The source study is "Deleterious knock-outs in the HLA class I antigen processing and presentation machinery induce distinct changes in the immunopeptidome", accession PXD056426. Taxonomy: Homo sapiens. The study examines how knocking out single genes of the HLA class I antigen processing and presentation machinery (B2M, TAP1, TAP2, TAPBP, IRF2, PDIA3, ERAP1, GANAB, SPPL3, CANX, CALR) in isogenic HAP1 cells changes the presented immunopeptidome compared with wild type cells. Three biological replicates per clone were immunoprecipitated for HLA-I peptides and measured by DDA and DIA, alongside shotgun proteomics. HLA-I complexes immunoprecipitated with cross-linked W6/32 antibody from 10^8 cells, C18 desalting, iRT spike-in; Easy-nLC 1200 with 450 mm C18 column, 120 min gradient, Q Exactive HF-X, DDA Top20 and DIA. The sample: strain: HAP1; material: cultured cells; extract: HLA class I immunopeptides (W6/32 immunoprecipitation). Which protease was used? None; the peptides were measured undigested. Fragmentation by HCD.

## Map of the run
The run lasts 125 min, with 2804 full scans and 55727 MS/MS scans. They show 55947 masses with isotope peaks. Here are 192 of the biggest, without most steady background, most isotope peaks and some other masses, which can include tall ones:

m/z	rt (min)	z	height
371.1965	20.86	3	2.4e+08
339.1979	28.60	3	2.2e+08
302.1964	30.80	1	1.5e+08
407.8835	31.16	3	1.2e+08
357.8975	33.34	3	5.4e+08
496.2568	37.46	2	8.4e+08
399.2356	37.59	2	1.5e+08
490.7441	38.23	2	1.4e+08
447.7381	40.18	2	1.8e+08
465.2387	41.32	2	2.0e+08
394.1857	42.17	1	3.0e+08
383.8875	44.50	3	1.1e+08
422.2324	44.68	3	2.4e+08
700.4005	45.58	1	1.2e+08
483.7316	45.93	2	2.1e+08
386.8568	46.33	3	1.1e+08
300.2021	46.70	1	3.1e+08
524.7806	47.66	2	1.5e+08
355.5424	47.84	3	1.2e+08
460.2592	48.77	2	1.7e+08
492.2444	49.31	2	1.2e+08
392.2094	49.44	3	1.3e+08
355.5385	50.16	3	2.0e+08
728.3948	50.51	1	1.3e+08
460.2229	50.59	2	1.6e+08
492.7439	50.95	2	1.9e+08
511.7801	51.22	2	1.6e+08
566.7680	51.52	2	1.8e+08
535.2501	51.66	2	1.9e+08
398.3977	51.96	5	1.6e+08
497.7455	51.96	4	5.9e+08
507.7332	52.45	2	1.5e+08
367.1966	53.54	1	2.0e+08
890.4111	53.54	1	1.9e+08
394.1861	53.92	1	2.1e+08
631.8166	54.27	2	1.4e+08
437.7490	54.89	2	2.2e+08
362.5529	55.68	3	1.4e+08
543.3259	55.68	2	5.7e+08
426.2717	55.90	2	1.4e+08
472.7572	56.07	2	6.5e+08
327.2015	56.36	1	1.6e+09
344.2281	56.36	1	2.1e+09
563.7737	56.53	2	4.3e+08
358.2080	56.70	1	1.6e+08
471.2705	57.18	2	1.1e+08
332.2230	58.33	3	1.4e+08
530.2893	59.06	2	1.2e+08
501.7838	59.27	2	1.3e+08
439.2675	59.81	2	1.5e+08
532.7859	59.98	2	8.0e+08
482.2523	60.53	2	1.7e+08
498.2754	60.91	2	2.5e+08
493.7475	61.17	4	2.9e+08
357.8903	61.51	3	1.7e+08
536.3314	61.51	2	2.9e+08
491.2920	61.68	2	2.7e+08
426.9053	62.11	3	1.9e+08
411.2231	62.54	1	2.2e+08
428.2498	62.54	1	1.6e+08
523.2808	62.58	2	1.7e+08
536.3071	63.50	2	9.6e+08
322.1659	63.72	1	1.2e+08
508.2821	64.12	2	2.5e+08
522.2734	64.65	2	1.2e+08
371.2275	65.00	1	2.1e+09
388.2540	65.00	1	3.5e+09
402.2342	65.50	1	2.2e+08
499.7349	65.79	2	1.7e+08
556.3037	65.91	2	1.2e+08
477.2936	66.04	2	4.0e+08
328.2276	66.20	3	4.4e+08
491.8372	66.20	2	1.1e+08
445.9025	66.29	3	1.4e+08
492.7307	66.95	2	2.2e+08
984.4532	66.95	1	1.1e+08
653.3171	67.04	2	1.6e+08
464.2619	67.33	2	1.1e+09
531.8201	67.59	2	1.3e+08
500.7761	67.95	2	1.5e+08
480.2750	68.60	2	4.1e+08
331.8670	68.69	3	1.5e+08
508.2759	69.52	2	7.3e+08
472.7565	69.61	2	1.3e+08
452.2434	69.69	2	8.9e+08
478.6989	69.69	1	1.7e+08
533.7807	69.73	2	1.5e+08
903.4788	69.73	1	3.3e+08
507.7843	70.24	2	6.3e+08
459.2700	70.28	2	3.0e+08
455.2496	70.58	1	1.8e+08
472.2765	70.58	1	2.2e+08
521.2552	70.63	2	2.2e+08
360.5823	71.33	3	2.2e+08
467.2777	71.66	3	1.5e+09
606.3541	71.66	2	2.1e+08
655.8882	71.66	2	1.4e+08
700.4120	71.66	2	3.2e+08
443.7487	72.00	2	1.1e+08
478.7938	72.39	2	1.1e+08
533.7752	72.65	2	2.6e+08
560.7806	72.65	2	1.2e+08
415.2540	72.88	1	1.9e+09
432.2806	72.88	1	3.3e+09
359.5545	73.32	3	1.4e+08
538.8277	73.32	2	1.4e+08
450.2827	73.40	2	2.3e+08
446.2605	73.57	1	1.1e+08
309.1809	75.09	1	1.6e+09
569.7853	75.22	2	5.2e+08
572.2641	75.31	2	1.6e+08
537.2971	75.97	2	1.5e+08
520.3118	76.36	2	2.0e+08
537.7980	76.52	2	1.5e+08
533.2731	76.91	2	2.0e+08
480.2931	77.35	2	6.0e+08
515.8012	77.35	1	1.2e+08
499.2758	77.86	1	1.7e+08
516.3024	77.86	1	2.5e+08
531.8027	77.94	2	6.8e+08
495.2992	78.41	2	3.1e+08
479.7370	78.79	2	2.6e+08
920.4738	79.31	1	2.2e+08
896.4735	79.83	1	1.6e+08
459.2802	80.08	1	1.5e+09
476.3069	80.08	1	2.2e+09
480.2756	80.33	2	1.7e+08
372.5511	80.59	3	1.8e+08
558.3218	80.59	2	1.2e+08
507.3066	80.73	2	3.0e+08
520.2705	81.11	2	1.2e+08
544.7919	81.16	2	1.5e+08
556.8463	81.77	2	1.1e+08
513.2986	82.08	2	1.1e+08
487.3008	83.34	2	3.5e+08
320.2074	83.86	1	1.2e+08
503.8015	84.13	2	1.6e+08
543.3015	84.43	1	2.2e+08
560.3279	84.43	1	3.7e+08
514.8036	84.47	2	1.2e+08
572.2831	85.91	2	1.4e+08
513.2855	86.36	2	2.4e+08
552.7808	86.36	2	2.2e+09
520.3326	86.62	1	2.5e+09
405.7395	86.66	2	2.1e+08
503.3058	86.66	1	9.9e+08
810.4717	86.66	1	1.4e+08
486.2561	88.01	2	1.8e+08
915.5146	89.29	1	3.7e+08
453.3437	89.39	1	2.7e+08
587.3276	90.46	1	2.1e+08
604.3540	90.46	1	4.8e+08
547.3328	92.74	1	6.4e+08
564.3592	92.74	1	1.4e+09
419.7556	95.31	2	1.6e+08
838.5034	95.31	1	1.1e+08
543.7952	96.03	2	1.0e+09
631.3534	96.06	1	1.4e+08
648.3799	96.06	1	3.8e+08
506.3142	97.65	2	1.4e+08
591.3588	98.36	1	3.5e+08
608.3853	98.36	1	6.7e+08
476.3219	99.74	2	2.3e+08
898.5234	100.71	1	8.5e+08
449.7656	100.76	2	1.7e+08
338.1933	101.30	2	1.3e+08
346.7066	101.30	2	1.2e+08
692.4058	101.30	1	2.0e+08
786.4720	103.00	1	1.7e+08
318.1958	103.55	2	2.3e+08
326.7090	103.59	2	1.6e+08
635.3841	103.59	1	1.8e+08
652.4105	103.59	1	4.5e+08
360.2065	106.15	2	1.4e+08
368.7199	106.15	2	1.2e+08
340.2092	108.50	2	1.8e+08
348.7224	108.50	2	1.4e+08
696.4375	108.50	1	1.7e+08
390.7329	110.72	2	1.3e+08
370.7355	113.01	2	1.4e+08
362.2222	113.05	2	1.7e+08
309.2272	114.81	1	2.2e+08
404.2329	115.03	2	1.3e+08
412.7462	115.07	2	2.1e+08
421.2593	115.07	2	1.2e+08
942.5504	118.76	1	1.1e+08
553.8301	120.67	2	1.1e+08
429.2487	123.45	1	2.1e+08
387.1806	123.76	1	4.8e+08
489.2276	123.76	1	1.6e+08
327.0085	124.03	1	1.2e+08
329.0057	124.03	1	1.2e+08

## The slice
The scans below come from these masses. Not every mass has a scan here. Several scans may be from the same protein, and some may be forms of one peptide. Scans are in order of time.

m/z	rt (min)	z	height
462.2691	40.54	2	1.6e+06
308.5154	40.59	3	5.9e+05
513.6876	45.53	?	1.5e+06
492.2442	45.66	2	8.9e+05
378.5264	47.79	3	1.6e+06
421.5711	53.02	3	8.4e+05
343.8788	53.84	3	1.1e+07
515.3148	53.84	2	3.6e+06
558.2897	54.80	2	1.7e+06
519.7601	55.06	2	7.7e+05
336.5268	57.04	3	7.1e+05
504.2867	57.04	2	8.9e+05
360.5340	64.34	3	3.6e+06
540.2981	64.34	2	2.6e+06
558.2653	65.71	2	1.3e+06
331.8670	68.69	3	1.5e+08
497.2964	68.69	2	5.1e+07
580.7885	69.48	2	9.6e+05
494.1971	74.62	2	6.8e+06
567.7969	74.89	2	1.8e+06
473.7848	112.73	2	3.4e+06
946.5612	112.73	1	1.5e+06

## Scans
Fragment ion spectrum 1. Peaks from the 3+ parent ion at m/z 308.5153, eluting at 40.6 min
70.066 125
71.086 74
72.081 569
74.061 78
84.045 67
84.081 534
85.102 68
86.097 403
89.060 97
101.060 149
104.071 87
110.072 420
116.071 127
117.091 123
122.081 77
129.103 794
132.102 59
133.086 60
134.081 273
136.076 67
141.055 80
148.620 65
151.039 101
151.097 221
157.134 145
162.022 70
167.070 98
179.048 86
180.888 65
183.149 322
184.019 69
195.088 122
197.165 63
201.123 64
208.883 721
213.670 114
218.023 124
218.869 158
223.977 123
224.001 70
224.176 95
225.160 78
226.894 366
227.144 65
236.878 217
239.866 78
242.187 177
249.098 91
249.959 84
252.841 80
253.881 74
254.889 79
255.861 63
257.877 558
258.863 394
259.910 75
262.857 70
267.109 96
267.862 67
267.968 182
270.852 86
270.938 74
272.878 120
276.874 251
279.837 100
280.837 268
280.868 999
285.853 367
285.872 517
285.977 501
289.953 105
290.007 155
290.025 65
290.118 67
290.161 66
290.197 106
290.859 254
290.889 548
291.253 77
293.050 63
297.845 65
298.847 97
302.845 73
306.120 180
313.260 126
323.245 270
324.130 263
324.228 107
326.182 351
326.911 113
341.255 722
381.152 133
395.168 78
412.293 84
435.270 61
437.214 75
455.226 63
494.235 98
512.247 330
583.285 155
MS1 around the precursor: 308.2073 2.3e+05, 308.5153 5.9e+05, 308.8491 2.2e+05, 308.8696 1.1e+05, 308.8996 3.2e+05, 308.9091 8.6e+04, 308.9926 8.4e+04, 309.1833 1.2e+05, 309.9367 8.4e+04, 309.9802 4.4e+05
Fragment ions: [(72.081, "imm V"), (84.045, "imm E-H2O"), (84.081, "imm K-NH3"), (86.097, "imm L/I"), (110.072, "imm H"), (132.102, "y1+"), (224.176, "b2-H2O+"), (225.160, "b2-NH3+"), (242.187, "b2+"), (306.120, "internal GEH-H2O"), (313.260, "a3+"), (323.245, "b3-H2O+"), (324.130, "internal GEH"), (324.228, "b3-NH3+"), (326.182, "y3+"), (341.255, "b3+"), (381.152, "internal GEHG"), (395.168, "internal AGEH"), (412.293, "b4+"), (437.214, "y4-H2O+"), (455.226, "y4+"), (494.235, "y5-H2O+"), (512.247, "y5+"), (583.285, "y6+")]
Interpretation: KLVAGEHGL
Certainty: very strong

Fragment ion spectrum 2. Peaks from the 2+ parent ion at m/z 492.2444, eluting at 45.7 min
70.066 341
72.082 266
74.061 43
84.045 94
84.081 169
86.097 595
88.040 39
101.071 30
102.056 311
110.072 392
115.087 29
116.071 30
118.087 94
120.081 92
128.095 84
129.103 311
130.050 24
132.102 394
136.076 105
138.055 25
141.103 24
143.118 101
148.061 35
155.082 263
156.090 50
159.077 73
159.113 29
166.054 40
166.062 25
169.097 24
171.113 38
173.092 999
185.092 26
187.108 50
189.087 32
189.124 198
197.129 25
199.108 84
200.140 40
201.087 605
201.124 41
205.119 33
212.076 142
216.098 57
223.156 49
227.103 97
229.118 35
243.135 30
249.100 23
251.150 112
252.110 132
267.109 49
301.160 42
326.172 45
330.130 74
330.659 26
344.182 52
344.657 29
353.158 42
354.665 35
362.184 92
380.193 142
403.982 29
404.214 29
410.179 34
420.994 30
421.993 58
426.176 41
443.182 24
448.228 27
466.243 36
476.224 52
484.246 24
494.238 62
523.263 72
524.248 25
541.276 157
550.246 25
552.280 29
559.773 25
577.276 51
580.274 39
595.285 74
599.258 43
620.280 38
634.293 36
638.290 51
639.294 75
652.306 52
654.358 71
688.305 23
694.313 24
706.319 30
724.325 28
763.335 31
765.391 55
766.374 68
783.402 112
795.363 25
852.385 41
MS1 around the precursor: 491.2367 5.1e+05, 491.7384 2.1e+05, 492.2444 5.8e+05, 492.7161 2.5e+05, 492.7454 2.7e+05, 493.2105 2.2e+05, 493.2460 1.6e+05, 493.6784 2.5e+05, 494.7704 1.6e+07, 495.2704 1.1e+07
Fragment ions: [(74.061, "imm T"), (84.045, "imm E-H2O"), (86.097, "imm L/I"), (102.056, "imm E"), (110.072, "imm H"), (132.102, "y1+"), (159.077, "internal TG"), (171.113, "y2-H2O+"), (173.092, "a2+"), (189.124, "y2+"), (201.087, "b2+"), (216.098, "internal NT"), (223.156, "internal IH-CO"), (243.135, "internal EI"), (251.150, "internal IH"), (252.110, "internal HN"), (330.130, "b3+"), (353.158, "internal HNT"), (362.184, "internal EIH-H2O"), (380.193, "internal EIH"), (404.214, "y4+"), (410.179, "internal HNTG"), (466.243, "internal IHNT"), (494.238, "internal EIHN"), (523.263, "y5-H2O+"), (524.248, "y5-NH3+"), (541.276, "y5+"), (552.280, "a5+"), (580.274, "b5+"), (654.358, "y6+"), (694.313, "b6+"), (765.391, "y7-H2O+"), (766.374, "y7-NH3+"), (783.402, "y7+"), (795.363, "b7+"), (852.385, "b8+")]
Interpretation: AEEIHNTGL
Certainty: very strong

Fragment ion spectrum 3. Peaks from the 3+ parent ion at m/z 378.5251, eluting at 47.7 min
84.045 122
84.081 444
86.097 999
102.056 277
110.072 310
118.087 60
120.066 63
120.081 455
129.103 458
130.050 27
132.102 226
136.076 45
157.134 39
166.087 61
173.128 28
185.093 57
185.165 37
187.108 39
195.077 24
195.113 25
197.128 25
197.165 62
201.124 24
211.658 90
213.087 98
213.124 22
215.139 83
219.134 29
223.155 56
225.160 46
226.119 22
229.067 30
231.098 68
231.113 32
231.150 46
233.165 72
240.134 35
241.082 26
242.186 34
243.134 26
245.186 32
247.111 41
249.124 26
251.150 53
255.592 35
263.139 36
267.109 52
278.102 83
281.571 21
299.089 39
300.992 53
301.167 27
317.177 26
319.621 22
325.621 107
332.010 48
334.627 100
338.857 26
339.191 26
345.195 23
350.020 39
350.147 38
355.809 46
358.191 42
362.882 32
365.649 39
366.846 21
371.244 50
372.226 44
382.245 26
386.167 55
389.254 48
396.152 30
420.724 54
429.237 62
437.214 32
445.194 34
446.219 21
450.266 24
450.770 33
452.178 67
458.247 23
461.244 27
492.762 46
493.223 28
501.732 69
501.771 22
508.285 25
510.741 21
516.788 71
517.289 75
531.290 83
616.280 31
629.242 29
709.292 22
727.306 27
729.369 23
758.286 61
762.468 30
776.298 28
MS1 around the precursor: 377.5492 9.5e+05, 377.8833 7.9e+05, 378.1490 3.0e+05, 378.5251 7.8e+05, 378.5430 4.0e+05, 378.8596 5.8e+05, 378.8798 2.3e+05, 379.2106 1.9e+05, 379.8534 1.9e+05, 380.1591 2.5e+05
Fragment ions: [(84.045, "imm E-H2O"), (86.097, "imm L/I"), (102.056, "imm E"), (110.072, "imm H"), (132.102, "y1+"), (215.139, "a2+"), (243.134, "b2+"), (245.186, "y2+"), (317.177, "y5++"), (382.245, "y3+"), (437.214, "y7-H2O++"), (445.194, "b7++"), (446.219, "y7++"), (493.223, "b8-NH3++"), (501.732, "b8++"), (510.741, "y8++")]
Interpretation: LEEENHHLL
Certainty: very strong

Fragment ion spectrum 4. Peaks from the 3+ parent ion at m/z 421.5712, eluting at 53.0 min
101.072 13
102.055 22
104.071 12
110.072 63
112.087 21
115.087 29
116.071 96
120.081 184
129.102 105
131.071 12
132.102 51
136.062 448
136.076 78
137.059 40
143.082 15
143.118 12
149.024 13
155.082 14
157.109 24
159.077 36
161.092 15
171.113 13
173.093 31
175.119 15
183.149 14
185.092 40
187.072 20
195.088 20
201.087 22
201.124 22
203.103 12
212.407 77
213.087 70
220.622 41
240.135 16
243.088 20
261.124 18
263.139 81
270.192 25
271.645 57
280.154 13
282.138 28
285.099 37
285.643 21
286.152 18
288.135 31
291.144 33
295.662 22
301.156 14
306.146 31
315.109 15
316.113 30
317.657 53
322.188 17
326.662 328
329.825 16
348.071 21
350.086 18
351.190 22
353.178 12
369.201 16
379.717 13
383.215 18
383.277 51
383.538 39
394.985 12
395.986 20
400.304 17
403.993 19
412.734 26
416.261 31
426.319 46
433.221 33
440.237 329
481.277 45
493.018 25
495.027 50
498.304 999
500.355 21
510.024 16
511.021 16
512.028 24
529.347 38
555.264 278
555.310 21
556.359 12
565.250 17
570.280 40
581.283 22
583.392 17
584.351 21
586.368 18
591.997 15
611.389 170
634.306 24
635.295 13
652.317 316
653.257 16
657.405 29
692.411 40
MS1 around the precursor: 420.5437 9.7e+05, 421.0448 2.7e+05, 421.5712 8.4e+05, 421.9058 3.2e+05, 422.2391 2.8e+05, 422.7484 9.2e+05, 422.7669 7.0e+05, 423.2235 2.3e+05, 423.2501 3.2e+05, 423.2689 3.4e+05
Fragment ions: [(110.072, "imm H"), (112.087, "imm R-NH3"), (185.092, "internal PD-CO"), (195.088, "internal GH"), (213.087, "internal PD"), (220.622, "y4++"), (270.192, "b2+"), (317.657, "y6-H2O++"), (326.662, "y6++"), (351.190, "internal GHR"), (383.215, "y3+"), (383.277, "b3+"), (440.237, "y4+"), (481.277, "b4-NH3+"), (498.304, "b4+"), (555.264, "y5+"), (583.392, "a5+"), (611.389, "b5+"), (634.306, "y6-H2O+"), (635.295, "y6-NH3+"), (652.317, "y6+")]
Interpretation: RILDIPDGHRA
Certainty: very strong

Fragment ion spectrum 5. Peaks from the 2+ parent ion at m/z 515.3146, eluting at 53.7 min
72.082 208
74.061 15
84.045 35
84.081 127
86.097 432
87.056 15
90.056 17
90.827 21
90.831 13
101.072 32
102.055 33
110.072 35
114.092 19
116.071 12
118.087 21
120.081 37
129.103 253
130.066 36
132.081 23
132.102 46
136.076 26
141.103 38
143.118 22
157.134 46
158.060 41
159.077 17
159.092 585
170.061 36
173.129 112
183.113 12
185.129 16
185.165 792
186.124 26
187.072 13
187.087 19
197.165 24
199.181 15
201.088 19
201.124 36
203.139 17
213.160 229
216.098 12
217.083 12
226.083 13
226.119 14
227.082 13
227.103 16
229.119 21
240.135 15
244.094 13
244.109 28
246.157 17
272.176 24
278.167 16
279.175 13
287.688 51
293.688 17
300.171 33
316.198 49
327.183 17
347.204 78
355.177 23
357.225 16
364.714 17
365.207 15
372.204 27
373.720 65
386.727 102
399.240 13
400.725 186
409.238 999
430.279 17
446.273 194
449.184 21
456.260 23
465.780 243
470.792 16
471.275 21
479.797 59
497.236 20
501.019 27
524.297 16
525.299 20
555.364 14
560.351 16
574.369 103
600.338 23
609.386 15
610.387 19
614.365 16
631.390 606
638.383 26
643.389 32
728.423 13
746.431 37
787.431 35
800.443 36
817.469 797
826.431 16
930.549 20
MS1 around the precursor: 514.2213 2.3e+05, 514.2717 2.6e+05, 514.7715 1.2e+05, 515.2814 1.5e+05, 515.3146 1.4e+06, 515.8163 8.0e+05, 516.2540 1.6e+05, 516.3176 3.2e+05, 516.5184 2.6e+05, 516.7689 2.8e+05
Fragment ions: [(72.082, "imm V"), (74.061, "imm T"), (84.081, "imm K-NH3"), (86.097, "imm L/I"), (90.056, "y1+"), (159.092, "imm W"), (173.129, "internal VT-CO"), (183.113, "internal VT-H2O"), (185.165, "a2+"), (186.124, "internal GK"), (201.124, "internal VT"), (213.160, "b2+"), (244.109, "internal WG"), (246.157, "y2+"), (272.176, "internal IW-CO"), (279.175, "y5-NH3++"), (287.688, "y5++"), (300.171, "internal IW"), (316.198, "y6++"), (347.204, "y3+"), (357.225, "internal VTR"), (372.204, "internal WGK"), (399.240, "b3+"), (400.725, "y7-NH3++"), (409.238, "y7++"), (446.273, "y4+"), (456.260, "b4+"), (465.780, "y8++"), (470.792, "b8++"), (471.275, "internal WGKV"), (574.369, "y5+"), (614.365, "y6-NH3+"), (631.390, "y6+"), (800.443, "y7-NH3+"), (817.469, "y7+"), (930.549, "y8+")]
Interpretation: VIWGKVTRA
Certainty: very strong

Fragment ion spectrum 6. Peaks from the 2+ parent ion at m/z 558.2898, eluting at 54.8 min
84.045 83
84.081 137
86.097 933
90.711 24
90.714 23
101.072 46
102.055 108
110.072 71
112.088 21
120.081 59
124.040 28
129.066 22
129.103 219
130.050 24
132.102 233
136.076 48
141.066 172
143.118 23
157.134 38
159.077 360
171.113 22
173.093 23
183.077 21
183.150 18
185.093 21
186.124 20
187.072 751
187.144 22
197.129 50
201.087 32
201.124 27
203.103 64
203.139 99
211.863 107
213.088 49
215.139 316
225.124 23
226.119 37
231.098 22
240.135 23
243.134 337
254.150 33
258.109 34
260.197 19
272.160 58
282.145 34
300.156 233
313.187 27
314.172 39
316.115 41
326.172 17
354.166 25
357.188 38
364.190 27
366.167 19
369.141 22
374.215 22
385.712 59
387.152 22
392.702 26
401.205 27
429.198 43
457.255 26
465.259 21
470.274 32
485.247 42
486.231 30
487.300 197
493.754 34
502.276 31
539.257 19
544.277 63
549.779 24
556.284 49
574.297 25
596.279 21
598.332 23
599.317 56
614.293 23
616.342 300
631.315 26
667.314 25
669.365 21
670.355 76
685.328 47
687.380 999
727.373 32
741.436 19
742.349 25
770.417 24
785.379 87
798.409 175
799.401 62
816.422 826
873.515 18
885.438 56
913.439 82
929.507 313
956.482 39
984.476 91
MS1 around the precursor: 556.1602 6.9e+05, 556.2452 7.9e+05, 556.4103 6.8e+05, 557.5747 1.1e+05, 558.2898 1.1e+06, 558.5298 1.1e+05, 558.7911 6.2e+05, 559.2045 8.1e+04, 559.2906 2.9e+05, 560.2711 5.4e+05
Fragment ions: [(84.045, "imm E-H2O"), (86.097, "imm L/I"), (101.072, "imm Q"), (102.055, "imm E"), (112.088, "imm R-NH3"), (132.102, "y1+"), (159.077, "a2+"), (173.093, "internal EA-CO"), (183.077, "internal EA-H2O"), (187.072, "b2+"), (201.087, "internal EA"), (203.139, "y2+"), (215.139, "internal EL-CO"), (225.124, "internal EL-H2O"), (243.134, "internal EL"), (272.160, "a3+"), (282.145, "b3-H2O+"), (300.156, "b3+"), (313.187, "y3-H2O+"), (314.172, "y3-NH3+"), (357.188, "internal AER"), (401.205, "a4+"), (429.198, "b4+"), (465.259, "y8++"), (470.274, "y4-NH3+"), (485.247, "internal AERQ"), (486.231, "internal EAER"), (487.300, "y4+"), (549.779, "precursor-NH3++"), (598.332, "y5-H2O+"), (599.317, "y5-NH3+"), (616.342, "y5+"), (669.365, "y6-H2O+"), (670.355, "y6-NH3+"), (687.380, "y6+"), (785.379, "b7+"), (798.409, "y7-H2O+"), (799.401, "y7-NH3+"), (816.422, "y7+"), (885.438, "a8+"), (913.439, "b8+"), (929.507, "y8+"), (956.482, "a9+"), (984.476, "b9+")]
Interpretation: GELEAERQAL
Certainty: very strong

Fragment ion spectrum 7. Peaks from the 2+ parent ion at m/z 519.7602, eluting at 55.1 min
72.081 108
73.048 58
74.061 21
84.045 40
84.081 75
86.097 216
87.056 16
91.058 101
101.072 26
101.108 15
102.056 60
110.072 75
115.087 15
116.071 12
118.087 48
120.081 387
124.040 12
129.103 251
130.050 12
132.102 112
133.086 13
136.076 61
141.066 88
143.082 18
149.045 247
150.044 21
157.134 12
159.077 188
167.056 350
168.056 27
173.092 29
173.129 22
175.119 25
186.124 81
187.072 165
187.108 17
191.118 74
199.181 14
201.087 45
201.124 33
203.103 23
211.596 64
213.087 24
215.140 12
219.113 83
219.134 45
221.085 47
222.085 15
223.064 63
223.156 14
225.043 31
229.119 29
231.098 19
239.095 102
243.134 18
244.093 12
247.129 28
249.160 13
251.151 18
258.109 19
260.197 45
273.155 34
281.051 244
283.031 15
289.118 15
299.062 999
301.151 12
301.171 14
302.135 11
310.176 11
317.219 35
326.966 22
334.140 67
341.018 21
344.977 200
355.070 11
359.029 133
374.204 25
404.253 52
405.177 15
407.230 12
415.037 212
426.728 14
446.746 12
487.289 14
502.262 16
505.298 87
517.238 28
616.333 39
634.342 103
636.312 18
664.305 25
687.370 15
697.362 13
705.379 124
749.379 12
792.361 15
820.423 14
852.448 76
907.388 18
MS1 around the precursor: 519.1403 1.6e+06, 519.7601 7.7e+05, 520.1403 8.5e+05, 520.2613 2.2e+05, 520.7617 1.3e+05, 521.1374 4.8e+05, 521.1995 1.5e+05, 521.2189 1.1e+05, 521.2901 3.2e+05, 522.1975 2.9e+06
Fragment ions: [(74.061, "imm T"), (84.045, "imm E-H2O"), (84.081, "imm K-NH3"), (86.097, "imm L/I"), (101.108, "imm K"), (102.056, "imm E"), (120.081, "imm F"), (132.102, "y1+"), (159.077, "a2+"), (187.072, "b2+"), (260.197, "y2+"), (273.155, "internal SGK"), (302.135, "internal AET"), (317.219, "y3+"), (334.140, "b3+"), (374.204, "internal TSGK"), (404.253, "y4+"), (405.177, "b4+"), (426.728, "y8++"), (487.289, "y5-H2O+"), (505.298, "y5+"), (616.333, "y6-H2O+"), (634.342, "y6+"), (687.370, "y7-H2O+"), (705.379, "y7+"), (852.448, "y8+")]
Interpretation: GEFAETSGKL
Certainty: very strong

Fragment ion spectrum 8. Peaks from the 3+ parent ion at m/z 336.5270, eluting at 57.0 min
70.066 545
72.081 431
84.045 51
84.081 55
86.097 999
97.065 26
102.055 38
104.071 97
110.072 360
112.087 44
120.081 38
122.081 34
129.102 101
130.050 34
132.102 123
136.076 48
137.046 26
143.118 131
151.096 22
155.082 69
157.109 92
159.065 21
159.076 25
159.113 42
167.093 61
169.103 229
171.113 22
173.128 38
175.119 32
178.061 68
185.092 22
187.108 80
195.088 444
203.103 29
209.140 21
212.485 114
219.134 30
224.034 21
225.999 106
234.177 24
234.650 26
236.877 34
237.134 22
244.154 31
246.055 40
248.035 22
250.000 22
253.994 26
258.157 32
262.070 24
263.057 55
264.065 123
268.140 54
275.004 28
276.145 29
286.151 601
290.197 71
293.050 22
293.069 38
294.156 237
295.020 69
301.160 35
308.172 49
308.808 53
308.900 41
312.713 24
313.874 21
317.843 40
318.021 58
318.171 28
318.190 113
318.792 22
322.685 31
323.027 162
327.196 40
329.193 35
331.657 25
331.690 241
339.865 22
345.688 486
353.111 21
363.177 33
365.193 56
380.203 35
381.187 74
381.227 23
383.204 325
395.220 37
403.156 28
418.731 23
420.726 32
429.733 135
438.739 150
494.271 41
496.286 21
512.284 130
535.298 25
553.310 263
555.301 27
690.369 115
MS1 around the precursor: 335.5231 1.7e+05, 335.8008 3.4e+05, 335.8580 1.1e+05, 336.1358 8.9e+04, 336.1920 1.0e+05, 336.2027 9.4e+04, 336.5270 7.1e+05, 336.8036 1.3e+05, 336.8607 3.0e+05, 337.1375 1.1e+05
Fragment ions: [(70.066, "imm P"), (72.081, "imm V"), (84.045, "imm E-H2O"), (86.097, "imm L/I"), (102.055, "imm E"), (110.072, "imm H"), (112.087, "imm R-NH3"), (132.102, "y1+"), (143.118, "internal LG-CO"), (159.113, "internal VS-CO"), (167.093, "internal GH-CO"), (171.113, "internal LG"), (187.108, "internal VS"), (195.088, "internal GH"), (209.140, "internal HV-CO"), (219.134, "y2+"), (237.134, "internal HV"), (258.157, "a2+"), (268.140, "b2-H2O+"), (286.151, "b2+"), (294.156, "internal GHV"), (308.172, "internal LGH"), (345.688, "b6++"), (365.193, "b3-H2O+"), (381.187, "internal GHVS"), (383.204, "b3+"), (395.220, "b7++"), (429.733, "b8-H2O++"), (438.739, "b8++"), (494.271, "y5-H2O+"), (496.286, "b4+"), (512.284, "y5+"), (535.298, "b5-H2O+"), (553.310, "b5+"), (690.369, "b6+")]
Interpretation: REPLGHVSL
Certainty: very strong

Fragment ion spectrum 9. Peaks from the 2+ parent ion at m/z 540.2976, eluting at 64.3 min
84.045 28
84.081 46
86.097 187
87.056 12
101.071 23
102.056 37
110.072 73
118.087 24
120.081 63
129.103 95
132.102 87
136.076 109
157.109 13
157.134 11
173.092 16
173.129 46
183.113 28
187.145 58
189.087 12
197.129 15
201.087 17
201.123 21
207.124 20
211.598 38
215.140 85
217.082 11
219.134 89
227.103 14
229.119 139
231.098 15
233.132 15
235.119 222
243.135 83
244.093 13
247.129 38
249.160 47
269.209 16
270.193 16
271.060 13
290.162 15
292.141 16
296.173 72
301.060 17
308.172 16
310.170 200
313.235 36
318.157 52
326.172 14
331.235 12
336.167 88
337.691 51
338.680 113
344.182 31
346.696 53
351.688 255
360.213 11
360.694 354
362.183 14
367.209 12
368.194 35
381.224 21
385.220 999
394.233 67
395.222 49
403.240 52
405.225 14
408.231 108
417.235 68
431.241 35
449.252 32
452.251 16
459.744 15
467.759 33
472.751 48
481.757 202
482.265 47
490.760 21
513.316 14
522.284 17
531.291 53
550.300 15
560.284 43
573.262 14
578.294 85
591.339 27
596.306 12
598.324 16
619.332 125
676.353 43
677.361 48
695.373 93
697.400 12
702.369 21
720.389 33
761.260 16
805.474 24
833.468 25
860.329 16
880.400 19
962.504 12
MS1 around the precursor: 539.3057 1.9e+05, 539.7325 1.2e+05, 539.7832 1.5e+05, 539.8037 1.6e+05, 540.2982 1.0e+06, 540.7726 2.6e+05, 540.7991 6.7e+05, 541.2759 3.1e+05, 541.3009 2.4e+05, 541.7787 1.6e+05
Fragment ions: [(84.045, "imm E-H2O"), (86.097, "imm L/I"), (102.056, "imm E"), (110.072, "imm H"), (118.087, "y1+"), (187.145, "internal TL-CO"), (197.129, "internal TL-H2O"), (207.124, "internal PH-CO"), (215.140, "internal TL"), (229.119, "y2-H2O+"), (235.119, "internal PH"), (243.135, "internal LE"), (247.129, "y2+"), (270.193, "b2+"), (310.170, "b5++"), (318.157, "internal PHT-H2O"), (326.172, "internal LDP"), (336.167, "internal PHT"), (344.182, "internal TLE"), (351.688, "b6-H2O++"), (360.213, "y3+"), (360.694, "b6++"), (367.209, "b3-H2O+"), (368.194, "b3-NH3+"), (385.220, "b3+"), (408.231, "b7-H2O++"), (417.235, "b7++"), (449.252, "internal PHTL"), (472.751, "b8-H2O++"), (481.757, "b8++"), (531.291, "precursor-H2O++"), (578.294, "internal PHTLE"), (591.339, "a5+"), (598.324, "y5+"), (619.332, "b5+"), (677.361, "y6-H2O+"), (695.373, "y6+"), (702.369, "b6-H2O+"), (805.474, "a7+"), (833.468, "b7+"), (962.504, "b8+")]
Interpretation: RLDPHTLEV
Certainty: very strong

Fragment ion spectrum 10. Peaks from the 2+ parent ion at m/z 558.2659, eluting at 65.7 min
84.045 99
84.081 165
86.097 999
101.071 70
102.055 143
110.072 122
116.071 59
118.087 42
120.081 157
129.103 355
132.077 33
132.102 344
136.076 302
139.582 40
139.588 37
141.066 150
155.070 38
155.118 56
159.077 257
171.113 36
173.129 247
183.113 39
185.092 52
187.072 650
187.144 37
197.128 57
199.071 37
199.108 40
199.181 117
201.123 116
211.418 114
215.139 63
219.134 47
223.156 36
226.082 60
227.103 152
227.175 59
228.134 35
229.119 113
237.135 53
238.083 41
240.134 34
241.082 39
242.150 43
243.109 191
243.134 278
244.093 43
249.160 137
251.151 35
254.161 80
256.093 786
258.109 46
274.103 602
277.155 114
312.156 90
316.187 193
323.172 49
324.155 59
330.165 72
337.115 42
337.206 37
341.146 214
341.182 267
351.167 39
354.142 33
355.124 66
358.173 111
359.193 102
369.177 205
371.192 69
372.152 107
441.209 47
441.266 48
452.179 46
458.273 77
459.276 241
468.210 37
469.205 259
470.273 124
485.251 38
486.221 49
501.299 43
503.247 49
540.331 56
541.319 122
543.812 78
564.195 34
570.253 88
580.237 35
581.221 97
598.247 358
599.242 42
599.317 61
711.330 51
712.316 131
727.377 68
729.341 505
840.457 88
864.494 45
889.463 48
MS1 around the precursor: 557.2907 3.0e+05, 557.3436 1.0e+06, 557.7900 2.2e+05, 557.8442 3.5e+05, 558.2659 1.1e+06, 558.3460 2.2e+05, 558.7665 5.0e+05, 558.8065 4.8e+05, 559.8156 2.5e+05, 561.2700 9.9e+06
Fragment ions: [(84.045, "imm E-H2O"), (86.097, "imm L/I"), (101.071, "imm Q"), (102.055, "imm E"), (132.102, "y1+"), (159.077, "a2+"), (187.072, "b2+"), (243.134, "y2-H2O+"), (256.093, "b3-H2O+"), (274.103, "b3+"), (312.156, "internal ESI-H2O"), (330.165, "internal ESI"), (341.146, "internal PEN"), (354.142, "internal ENQ-H2O"), (369.177, "b4-H2O+"), (371.192, "y3-H2O+"), (372.152, "internal ENQ"), (469.205, "internal PENQ"), (486.221, "y4-NH3+"), (503.247, "y4+"), (598.247, "internal PENQE"), (711.330, "y6-H2O+"), (712.316, "y6-NH3+"), (729.341, "y6+")]
Interpretation: GESIPENQEL
Certainty: strong

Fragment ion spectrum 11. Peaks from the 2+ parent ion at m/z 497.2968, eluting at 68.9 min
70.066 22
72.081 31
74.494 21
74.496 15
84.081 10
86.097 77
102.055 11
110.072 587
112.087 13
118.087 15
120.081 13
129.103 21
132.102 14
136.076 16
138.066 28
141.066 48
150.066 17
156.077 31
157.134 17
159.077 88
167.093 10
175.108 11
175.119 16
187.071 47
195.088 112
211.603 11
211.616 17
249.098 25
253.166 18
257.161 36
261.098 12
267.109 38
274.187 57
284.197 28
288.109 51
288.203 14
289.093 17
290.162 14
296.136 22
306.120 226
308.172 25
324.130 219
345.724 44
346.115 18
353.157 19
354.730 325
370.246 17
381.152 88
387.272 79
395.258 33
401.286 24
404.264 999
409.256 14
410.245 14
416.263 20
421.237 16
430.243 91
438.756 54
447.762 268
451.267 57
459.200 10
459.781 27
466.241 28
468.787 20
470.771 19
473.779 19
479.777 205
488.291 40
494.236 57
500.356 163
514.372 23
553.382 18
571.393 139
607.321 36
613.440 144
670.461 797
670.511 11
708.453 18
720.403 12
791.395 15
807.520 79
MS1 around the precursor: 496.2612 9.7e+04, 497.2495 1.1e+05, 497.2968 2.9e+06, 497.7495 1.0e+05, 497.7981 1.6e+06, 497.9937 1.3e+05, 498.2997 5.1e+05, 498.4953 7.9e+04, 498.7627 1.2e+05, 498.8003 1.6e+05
Fragment ions: [(72.081, "imm V"), (86.097, "imm L/I"), (102.055, "imm E"), (110.072, "imm H"), (112.087, "imm R-NH3"), (118.087, "y1+"), (159.077, "a2+"), (167.093, "internal HG-CO"), (187.071, "b2+"), (195.088, "internal HG"), (249.098, "internal EH-H2O"), (257.161, "y2-NH3+"), (267.109, "internal EH"), (274.187, "y2+"), (284.197, "internal GLI"), (296.136, "a3+"), (306.120, "b3-H2O+"), (308.172, "internal HGL"), (324.130, "b3+"), (353.157, "a4+"), (370.246, "y3-NH3+"), (381.152, "b4+"), (387.272, "y3+"), (404.264, "y7++"), (430.243, "b8-NH3++"), (438.756, "b8++"), (459.781, "y8-H2O++"), (466.241, "a5+"), (468.787, "y8++"), (488.291, "precursor-H2O++"), (494.236, "b5+"), (500.356, "y4+"), (607.321, "b6+"), (613.440, "y5+"), (670.461, "y6+"), (720.403, "b7+"), (807.520, "y7+")]
Interpretation: GEHGLIIRV
Certainty: very strong

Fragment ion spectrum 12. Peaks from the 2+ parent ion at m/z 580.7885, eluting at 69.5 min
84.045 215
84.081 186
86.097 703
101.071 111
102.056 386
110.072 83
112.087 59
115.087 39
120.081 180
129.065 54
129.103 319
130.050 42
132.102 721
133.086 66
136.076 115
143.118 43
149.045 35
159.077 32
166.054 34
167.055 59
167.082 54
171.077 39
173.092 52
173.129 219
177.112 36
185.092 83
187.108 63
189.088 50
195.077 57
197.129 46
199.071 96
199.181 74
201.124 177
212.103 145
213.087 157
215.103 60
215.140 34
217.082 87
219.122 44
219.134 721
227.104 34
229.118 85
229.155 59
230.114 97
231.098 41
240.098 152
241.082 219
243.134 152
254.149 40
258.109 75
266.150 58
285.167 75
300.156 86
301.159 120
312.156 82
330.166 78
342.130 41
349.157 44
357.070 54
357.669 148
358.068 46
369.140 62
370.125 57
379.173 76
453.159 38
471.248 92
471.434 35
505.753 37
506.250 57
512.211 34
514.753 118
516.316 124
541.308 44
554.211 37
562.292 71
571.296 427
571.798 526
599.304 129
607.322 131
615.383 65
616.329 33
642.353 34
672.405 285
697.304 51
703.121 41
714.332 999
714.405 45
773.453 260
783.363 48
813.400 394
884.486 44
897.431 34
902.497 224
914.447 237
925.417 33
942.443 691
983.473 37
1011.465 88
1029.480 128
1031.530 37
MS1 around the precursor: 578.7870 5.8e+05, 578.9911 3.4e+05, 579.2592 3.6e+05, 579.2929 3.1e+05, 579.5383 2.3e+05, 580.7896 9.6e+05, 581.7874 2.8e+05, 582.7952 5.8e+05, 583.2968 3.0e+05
Fragment ions: [(84.045, "imm E-H2O"), (86.097, "imm L/I"), (101.071, "imm Q"), (102.056, "imm E"), (112.087, "imm R-NH3"), (132.102, "y1+"), (201.124, "y2-H2O+"), (219.134, "y2+"), (285.167, "b2+"), (300.156, "b4++"), (330.166, "y3-H2O+"), (349.157, "b5-NH3++"), (357.669, "b5++"), (471.248, "b3+"), (599.304, "b4+"), (697.304, "b5-NH3+"), (714.332, "b5+"), (813.400, "b6+"), (914.447, "a7+"), (925.417, "b7-NH3+"), (942.443, "b7+"), (1011.465, "b8-H2O+"), (1029.480, "b8+")]
Interpretation: RQWQDVESL
Certainty: very strong

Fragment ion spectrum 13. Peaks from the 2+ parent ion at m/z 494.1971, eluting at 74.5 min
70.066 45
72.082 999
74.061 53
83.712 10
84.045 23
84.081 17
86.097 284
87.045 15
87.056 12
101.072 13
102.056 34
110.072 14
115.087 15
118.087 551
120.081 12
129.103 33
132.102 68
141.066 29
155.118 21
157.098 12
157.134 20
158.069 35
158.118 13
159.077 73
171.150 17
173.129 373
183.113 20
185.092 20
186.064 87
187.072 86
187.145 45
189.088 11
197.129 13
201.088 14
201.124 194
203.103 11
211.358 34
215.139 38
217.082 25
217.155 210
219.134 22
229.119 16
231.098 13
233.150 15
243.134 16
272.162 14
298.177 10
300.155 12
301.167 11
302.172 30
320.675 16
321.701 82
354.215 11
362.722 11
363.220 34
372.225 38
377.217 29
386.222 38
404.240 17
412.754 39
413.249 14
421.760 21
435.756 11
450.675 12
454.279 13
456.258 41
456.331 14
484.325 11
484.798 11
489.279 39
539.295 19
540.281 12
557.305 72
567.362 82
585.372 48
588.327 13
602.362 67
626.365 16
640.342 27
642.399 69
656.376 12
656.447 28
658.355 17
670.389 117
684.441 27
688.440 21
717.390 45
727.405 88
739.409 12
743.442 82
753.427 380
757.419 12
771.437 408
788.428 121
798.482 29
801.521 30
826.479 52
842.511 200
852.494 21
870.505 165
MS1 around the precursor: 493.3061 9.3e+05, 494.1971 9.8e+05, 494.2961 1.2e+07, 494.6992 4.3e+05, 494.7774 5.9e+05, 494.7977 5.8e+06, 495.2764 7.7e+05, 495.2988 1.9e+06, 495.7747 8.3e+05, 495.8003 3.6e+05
Fragment ions: nothing assigned
Interpretation: not identified

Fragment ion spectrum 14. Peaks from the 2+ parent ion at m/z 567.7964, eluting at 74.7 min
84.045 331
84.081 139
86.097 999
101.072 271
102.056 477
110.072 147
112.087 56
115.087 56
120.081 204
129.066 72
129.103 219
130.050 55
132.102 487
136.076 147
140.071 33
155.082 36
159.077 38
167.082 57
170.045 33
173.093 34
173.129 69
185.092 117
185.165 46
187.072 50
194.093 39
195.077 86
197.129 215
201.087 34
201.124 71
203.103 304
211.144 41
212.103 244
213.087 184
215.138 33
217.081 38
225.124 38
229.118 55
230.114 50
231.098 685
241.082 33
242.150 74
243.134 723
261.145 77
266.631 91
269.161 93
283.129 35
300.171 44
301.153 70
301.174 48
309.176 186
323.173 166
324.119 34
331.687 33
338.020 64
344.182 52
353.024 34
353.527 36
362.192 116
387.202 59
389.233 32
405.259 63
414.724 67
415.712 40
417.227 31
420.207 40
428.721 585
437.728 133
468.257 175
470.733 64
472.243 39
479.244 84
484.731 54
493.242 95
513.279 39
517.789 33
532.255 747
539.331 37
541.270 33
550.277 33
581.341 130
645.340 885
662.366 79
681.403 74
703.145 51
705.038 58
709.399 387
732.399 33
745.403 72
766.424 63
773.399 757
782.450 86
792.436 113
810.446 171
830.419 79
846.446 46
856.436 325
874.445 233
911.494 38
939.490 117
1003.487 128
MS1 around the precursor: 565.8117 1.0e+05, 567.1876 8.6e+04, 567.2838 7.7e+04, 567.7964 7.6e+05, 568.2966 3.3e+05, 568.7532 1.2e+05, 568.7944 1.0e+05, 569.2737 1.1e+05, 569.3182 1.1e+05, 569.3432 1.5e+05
Fragment ions: [(84.045, "imm E-H2O"), (84.081, "imm K-NH3"), (86.097, "imm L/I"), (102.056, "a1+"), (112.087, "imm R-NH3"), (132.102, "y1+"), (215.138, "a2+"), (225.124, "b2-H2O+"), (243.134, "b2+"), (261.145, "y2+"), (344.182, "y3-H2O+"), (362.192, "y3+"), (387.202, "b6++"), (428.721, "b7-H2O++"), (437.728, "b7++"), (745.403, "a6+"), (773.399, "b6+"), (846.446, "a7+"), (856.436, "b7-H2O+"), (874.445, "b7+"), (1003.487, "b8+")]
Interpretation: ELKDRMTEL
Certainty: strong

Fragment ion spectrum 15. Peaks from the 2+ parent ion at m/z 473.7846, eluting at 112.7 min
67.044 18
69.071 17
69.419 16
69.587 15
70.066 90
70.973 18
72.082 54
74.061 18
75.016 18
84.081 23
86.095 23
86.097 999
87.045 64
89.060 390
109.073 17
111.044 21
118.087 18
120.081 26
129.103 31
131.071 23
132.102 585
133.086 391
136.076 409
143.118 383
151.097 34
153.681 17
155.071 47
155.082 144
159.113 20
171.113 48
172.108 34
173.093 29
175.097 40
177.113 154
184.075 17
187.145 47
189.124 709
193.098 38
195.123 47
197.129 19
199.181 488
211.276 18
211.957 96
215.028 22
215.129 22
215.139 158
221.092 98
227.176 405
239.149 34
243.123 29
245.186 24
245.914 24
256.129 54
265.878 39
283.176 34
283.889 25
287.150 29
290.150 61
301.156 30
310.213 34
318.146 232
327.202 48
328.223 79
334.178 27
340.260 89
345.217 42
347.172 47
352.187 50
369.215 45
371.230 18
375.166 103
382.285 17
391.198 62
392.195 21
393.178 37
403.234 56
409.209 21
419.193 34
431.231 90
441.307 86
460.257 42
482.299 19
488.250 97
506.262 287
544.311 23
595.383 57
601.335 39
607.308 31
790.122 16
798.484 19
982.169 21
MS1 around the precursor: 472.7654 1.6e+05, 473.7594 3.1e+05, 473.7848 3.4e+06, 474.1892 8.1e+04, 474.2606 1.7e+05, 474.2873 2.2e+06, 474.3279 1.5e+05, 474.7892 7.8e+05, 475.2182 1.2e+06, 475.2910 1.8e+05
Fragment ions: [(70.066, "imm P"), (74.061, "imm T"), (86.097, "imm L/I"), (132.102, "y1+"), (136.076, "imm Y"), (155.082, "internal PG"), (171.113, "y2-H2O+"), (187.145, "internal IT-CO"), (189.124, "y2+"), (193.098, "internal GY-CO"), (197.129, "internal IT-H2O"), (199.181, "a2+"), (215.139, "internal IT"), (221.092, "internal GY"), (227.176, "b2+"), (256.129, "internal TPG"), (310.213, "internal IIT-H2O"), (318.146, "internal PGY"), (328.223, "internal IIT"), (334.178, "y3-H2O+"), (340.260, "b3+"), (352.187, "y3+"), (369.215, "internal ITPG"), (375.166, "internal PGYG"), (391.198, "y4-H2O+"), (409.209, "y4+"), (419.193, "internal TPGY"), (441.307, "b4+"), (506.262, "y5+"), (595.383, "b6+"), (607.308, "y6+")]
Interpretation: IIITPGYGL
Certainty: very strong

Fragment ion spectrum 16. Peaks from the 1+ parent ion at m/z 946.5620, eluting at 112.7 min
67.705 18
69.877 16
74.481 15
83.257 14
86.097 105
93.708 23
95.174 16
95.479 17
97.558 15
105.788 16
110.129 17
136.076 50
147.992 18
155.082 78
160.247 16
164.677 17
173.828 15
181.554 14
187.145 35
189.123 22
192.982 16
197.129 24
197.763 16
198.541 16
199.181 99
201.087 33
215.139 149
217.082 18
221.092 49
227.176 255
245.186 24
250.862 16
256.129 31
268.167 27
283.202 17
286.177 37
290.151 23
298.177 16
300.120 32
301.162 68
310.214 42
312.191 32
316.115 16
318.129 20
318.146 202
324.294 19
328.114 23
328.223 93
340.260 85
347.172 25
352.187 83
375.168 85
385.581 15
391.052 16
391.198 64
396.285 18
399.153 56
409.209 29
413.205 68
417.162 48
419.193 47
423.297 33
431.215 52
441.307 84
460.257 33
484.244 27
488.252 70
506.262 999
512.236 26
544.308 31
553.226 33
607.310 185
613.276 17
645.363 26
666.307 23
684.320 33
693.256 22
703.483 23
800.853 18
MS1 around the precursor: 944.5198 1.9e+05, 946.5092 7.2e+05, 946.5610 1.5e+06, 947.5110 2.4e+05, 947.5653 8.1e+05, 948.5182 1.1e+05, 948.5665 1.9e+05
Same neutral mass as scan 15, in a different charge state and at about the same time. The peaks in common include that scan's b2+, b3+, b4+, y2+, y3+, y4+, y5+ and y6+.
Fragment ions: [(86.097, "imm L/I"), (136.076, "imm Y"), (155.082, "internal PG"), (187.145, "internal IT-CO"), (189.123, "y2+"), (197.129, "internal IT-H2O"), (199.181, "a2+"), (215.139, "internal IT"), (221.092, "internal GY"), (227.176, "b2+"), (256.129, "internal TPG"), (310.214, "internal IIT-H2O"), (312.191, "internal ITP"), (318.146, "internal PGY"), (328.223, "internal IIT"), (340.260, "b3+"), (352.187, "y3+"), (375.168, "internal PGYG"), (391.198, "y4-H2O+"), (409.209, "y4+"), (419.193, "internal TPGY"), (423.297, "b4-H2O+"), (441.307, "b4+"), (506.262, "y5+"), (607.310, "y6+")]
Interpretation: IIITPGYGL
Certainty: very strong

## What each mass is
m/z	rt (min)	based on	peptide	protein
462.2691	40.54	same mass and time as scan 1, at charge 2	KLVAGEHGL	NRDC
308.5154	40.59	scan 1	KLVAGEHGL	NRDC
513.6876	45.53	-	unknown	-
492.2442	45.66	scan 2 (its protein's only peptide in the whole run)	AEEIHNTGL	ARG2 (rests on one peptide)
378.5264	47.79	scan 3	LEEENHHLL	CCDC88C
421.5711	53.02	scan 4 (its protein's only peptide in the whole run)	RILDIPDGHRA	FAM117A (rests on one peptide)
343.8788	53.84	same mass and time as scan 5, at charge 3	VIWGKVTRA	RPL35A
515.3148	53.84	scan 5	VIWGKVTRA	RPL35A
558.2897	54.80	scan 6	GELEAERQAL	CCDC88C
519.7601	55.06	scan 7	GEFAETSGKL	ADGRV1
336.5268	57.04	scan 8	REPLGHVSL	ADGRV1
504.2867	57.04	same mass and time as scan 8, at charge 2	REPLGHVSL	ADGRV1
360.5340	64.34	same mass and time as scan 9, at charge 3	RLDPHTLEV	OLFM2
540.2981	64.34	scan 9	RLDPHTLEV	OLFM2
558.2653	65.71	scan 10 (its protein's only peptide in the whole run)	GESIPENQEL	ZSCAN31 (rests on one peptide)
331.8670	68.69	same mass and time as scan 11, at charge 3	GEHGLIIRV	NRDC
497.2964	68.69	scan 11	GEHGLIIRV	NRDC
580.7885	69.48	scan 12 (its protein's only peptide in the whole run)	RQWQDVESL	KLHL11 (rests on one peptide)
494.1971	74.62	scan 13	unknown	-
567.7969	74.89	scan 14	ELKDRMTEL	OLFM2
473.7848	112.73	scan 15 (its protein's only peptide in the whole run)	IIITPGYGL	NNT (rests on one peptide)
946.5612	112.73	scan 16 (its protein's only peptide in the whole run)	IIITPGYGL	NNT (rests on one peptide)

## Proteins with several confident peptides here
- Scans 1 and 11: 2 peptides of Nardilysin (NRDC, O43847). These scans cover residues 751-763 of its 1151 residues.
- Scans 3 and 6: 2 peptides of Protein Daple (CCDC88C, Q9P219). These scans cover residues 790-799 and 1331-1339 of its 2028 residues.
- Scans 7 and 8: 2 peptides of Adhesion G-protein coupled receptor V1 (ADGRV1, Q8WXG9). These scans cover residues 2986-2994 and 4199-4208 of its 6306 residues.
- Scans 9 and 14: 2 peptides of Noelin-2 (OLFM2, O95897). These scans cover residues 121-129 and 349-357 of its 454 residues.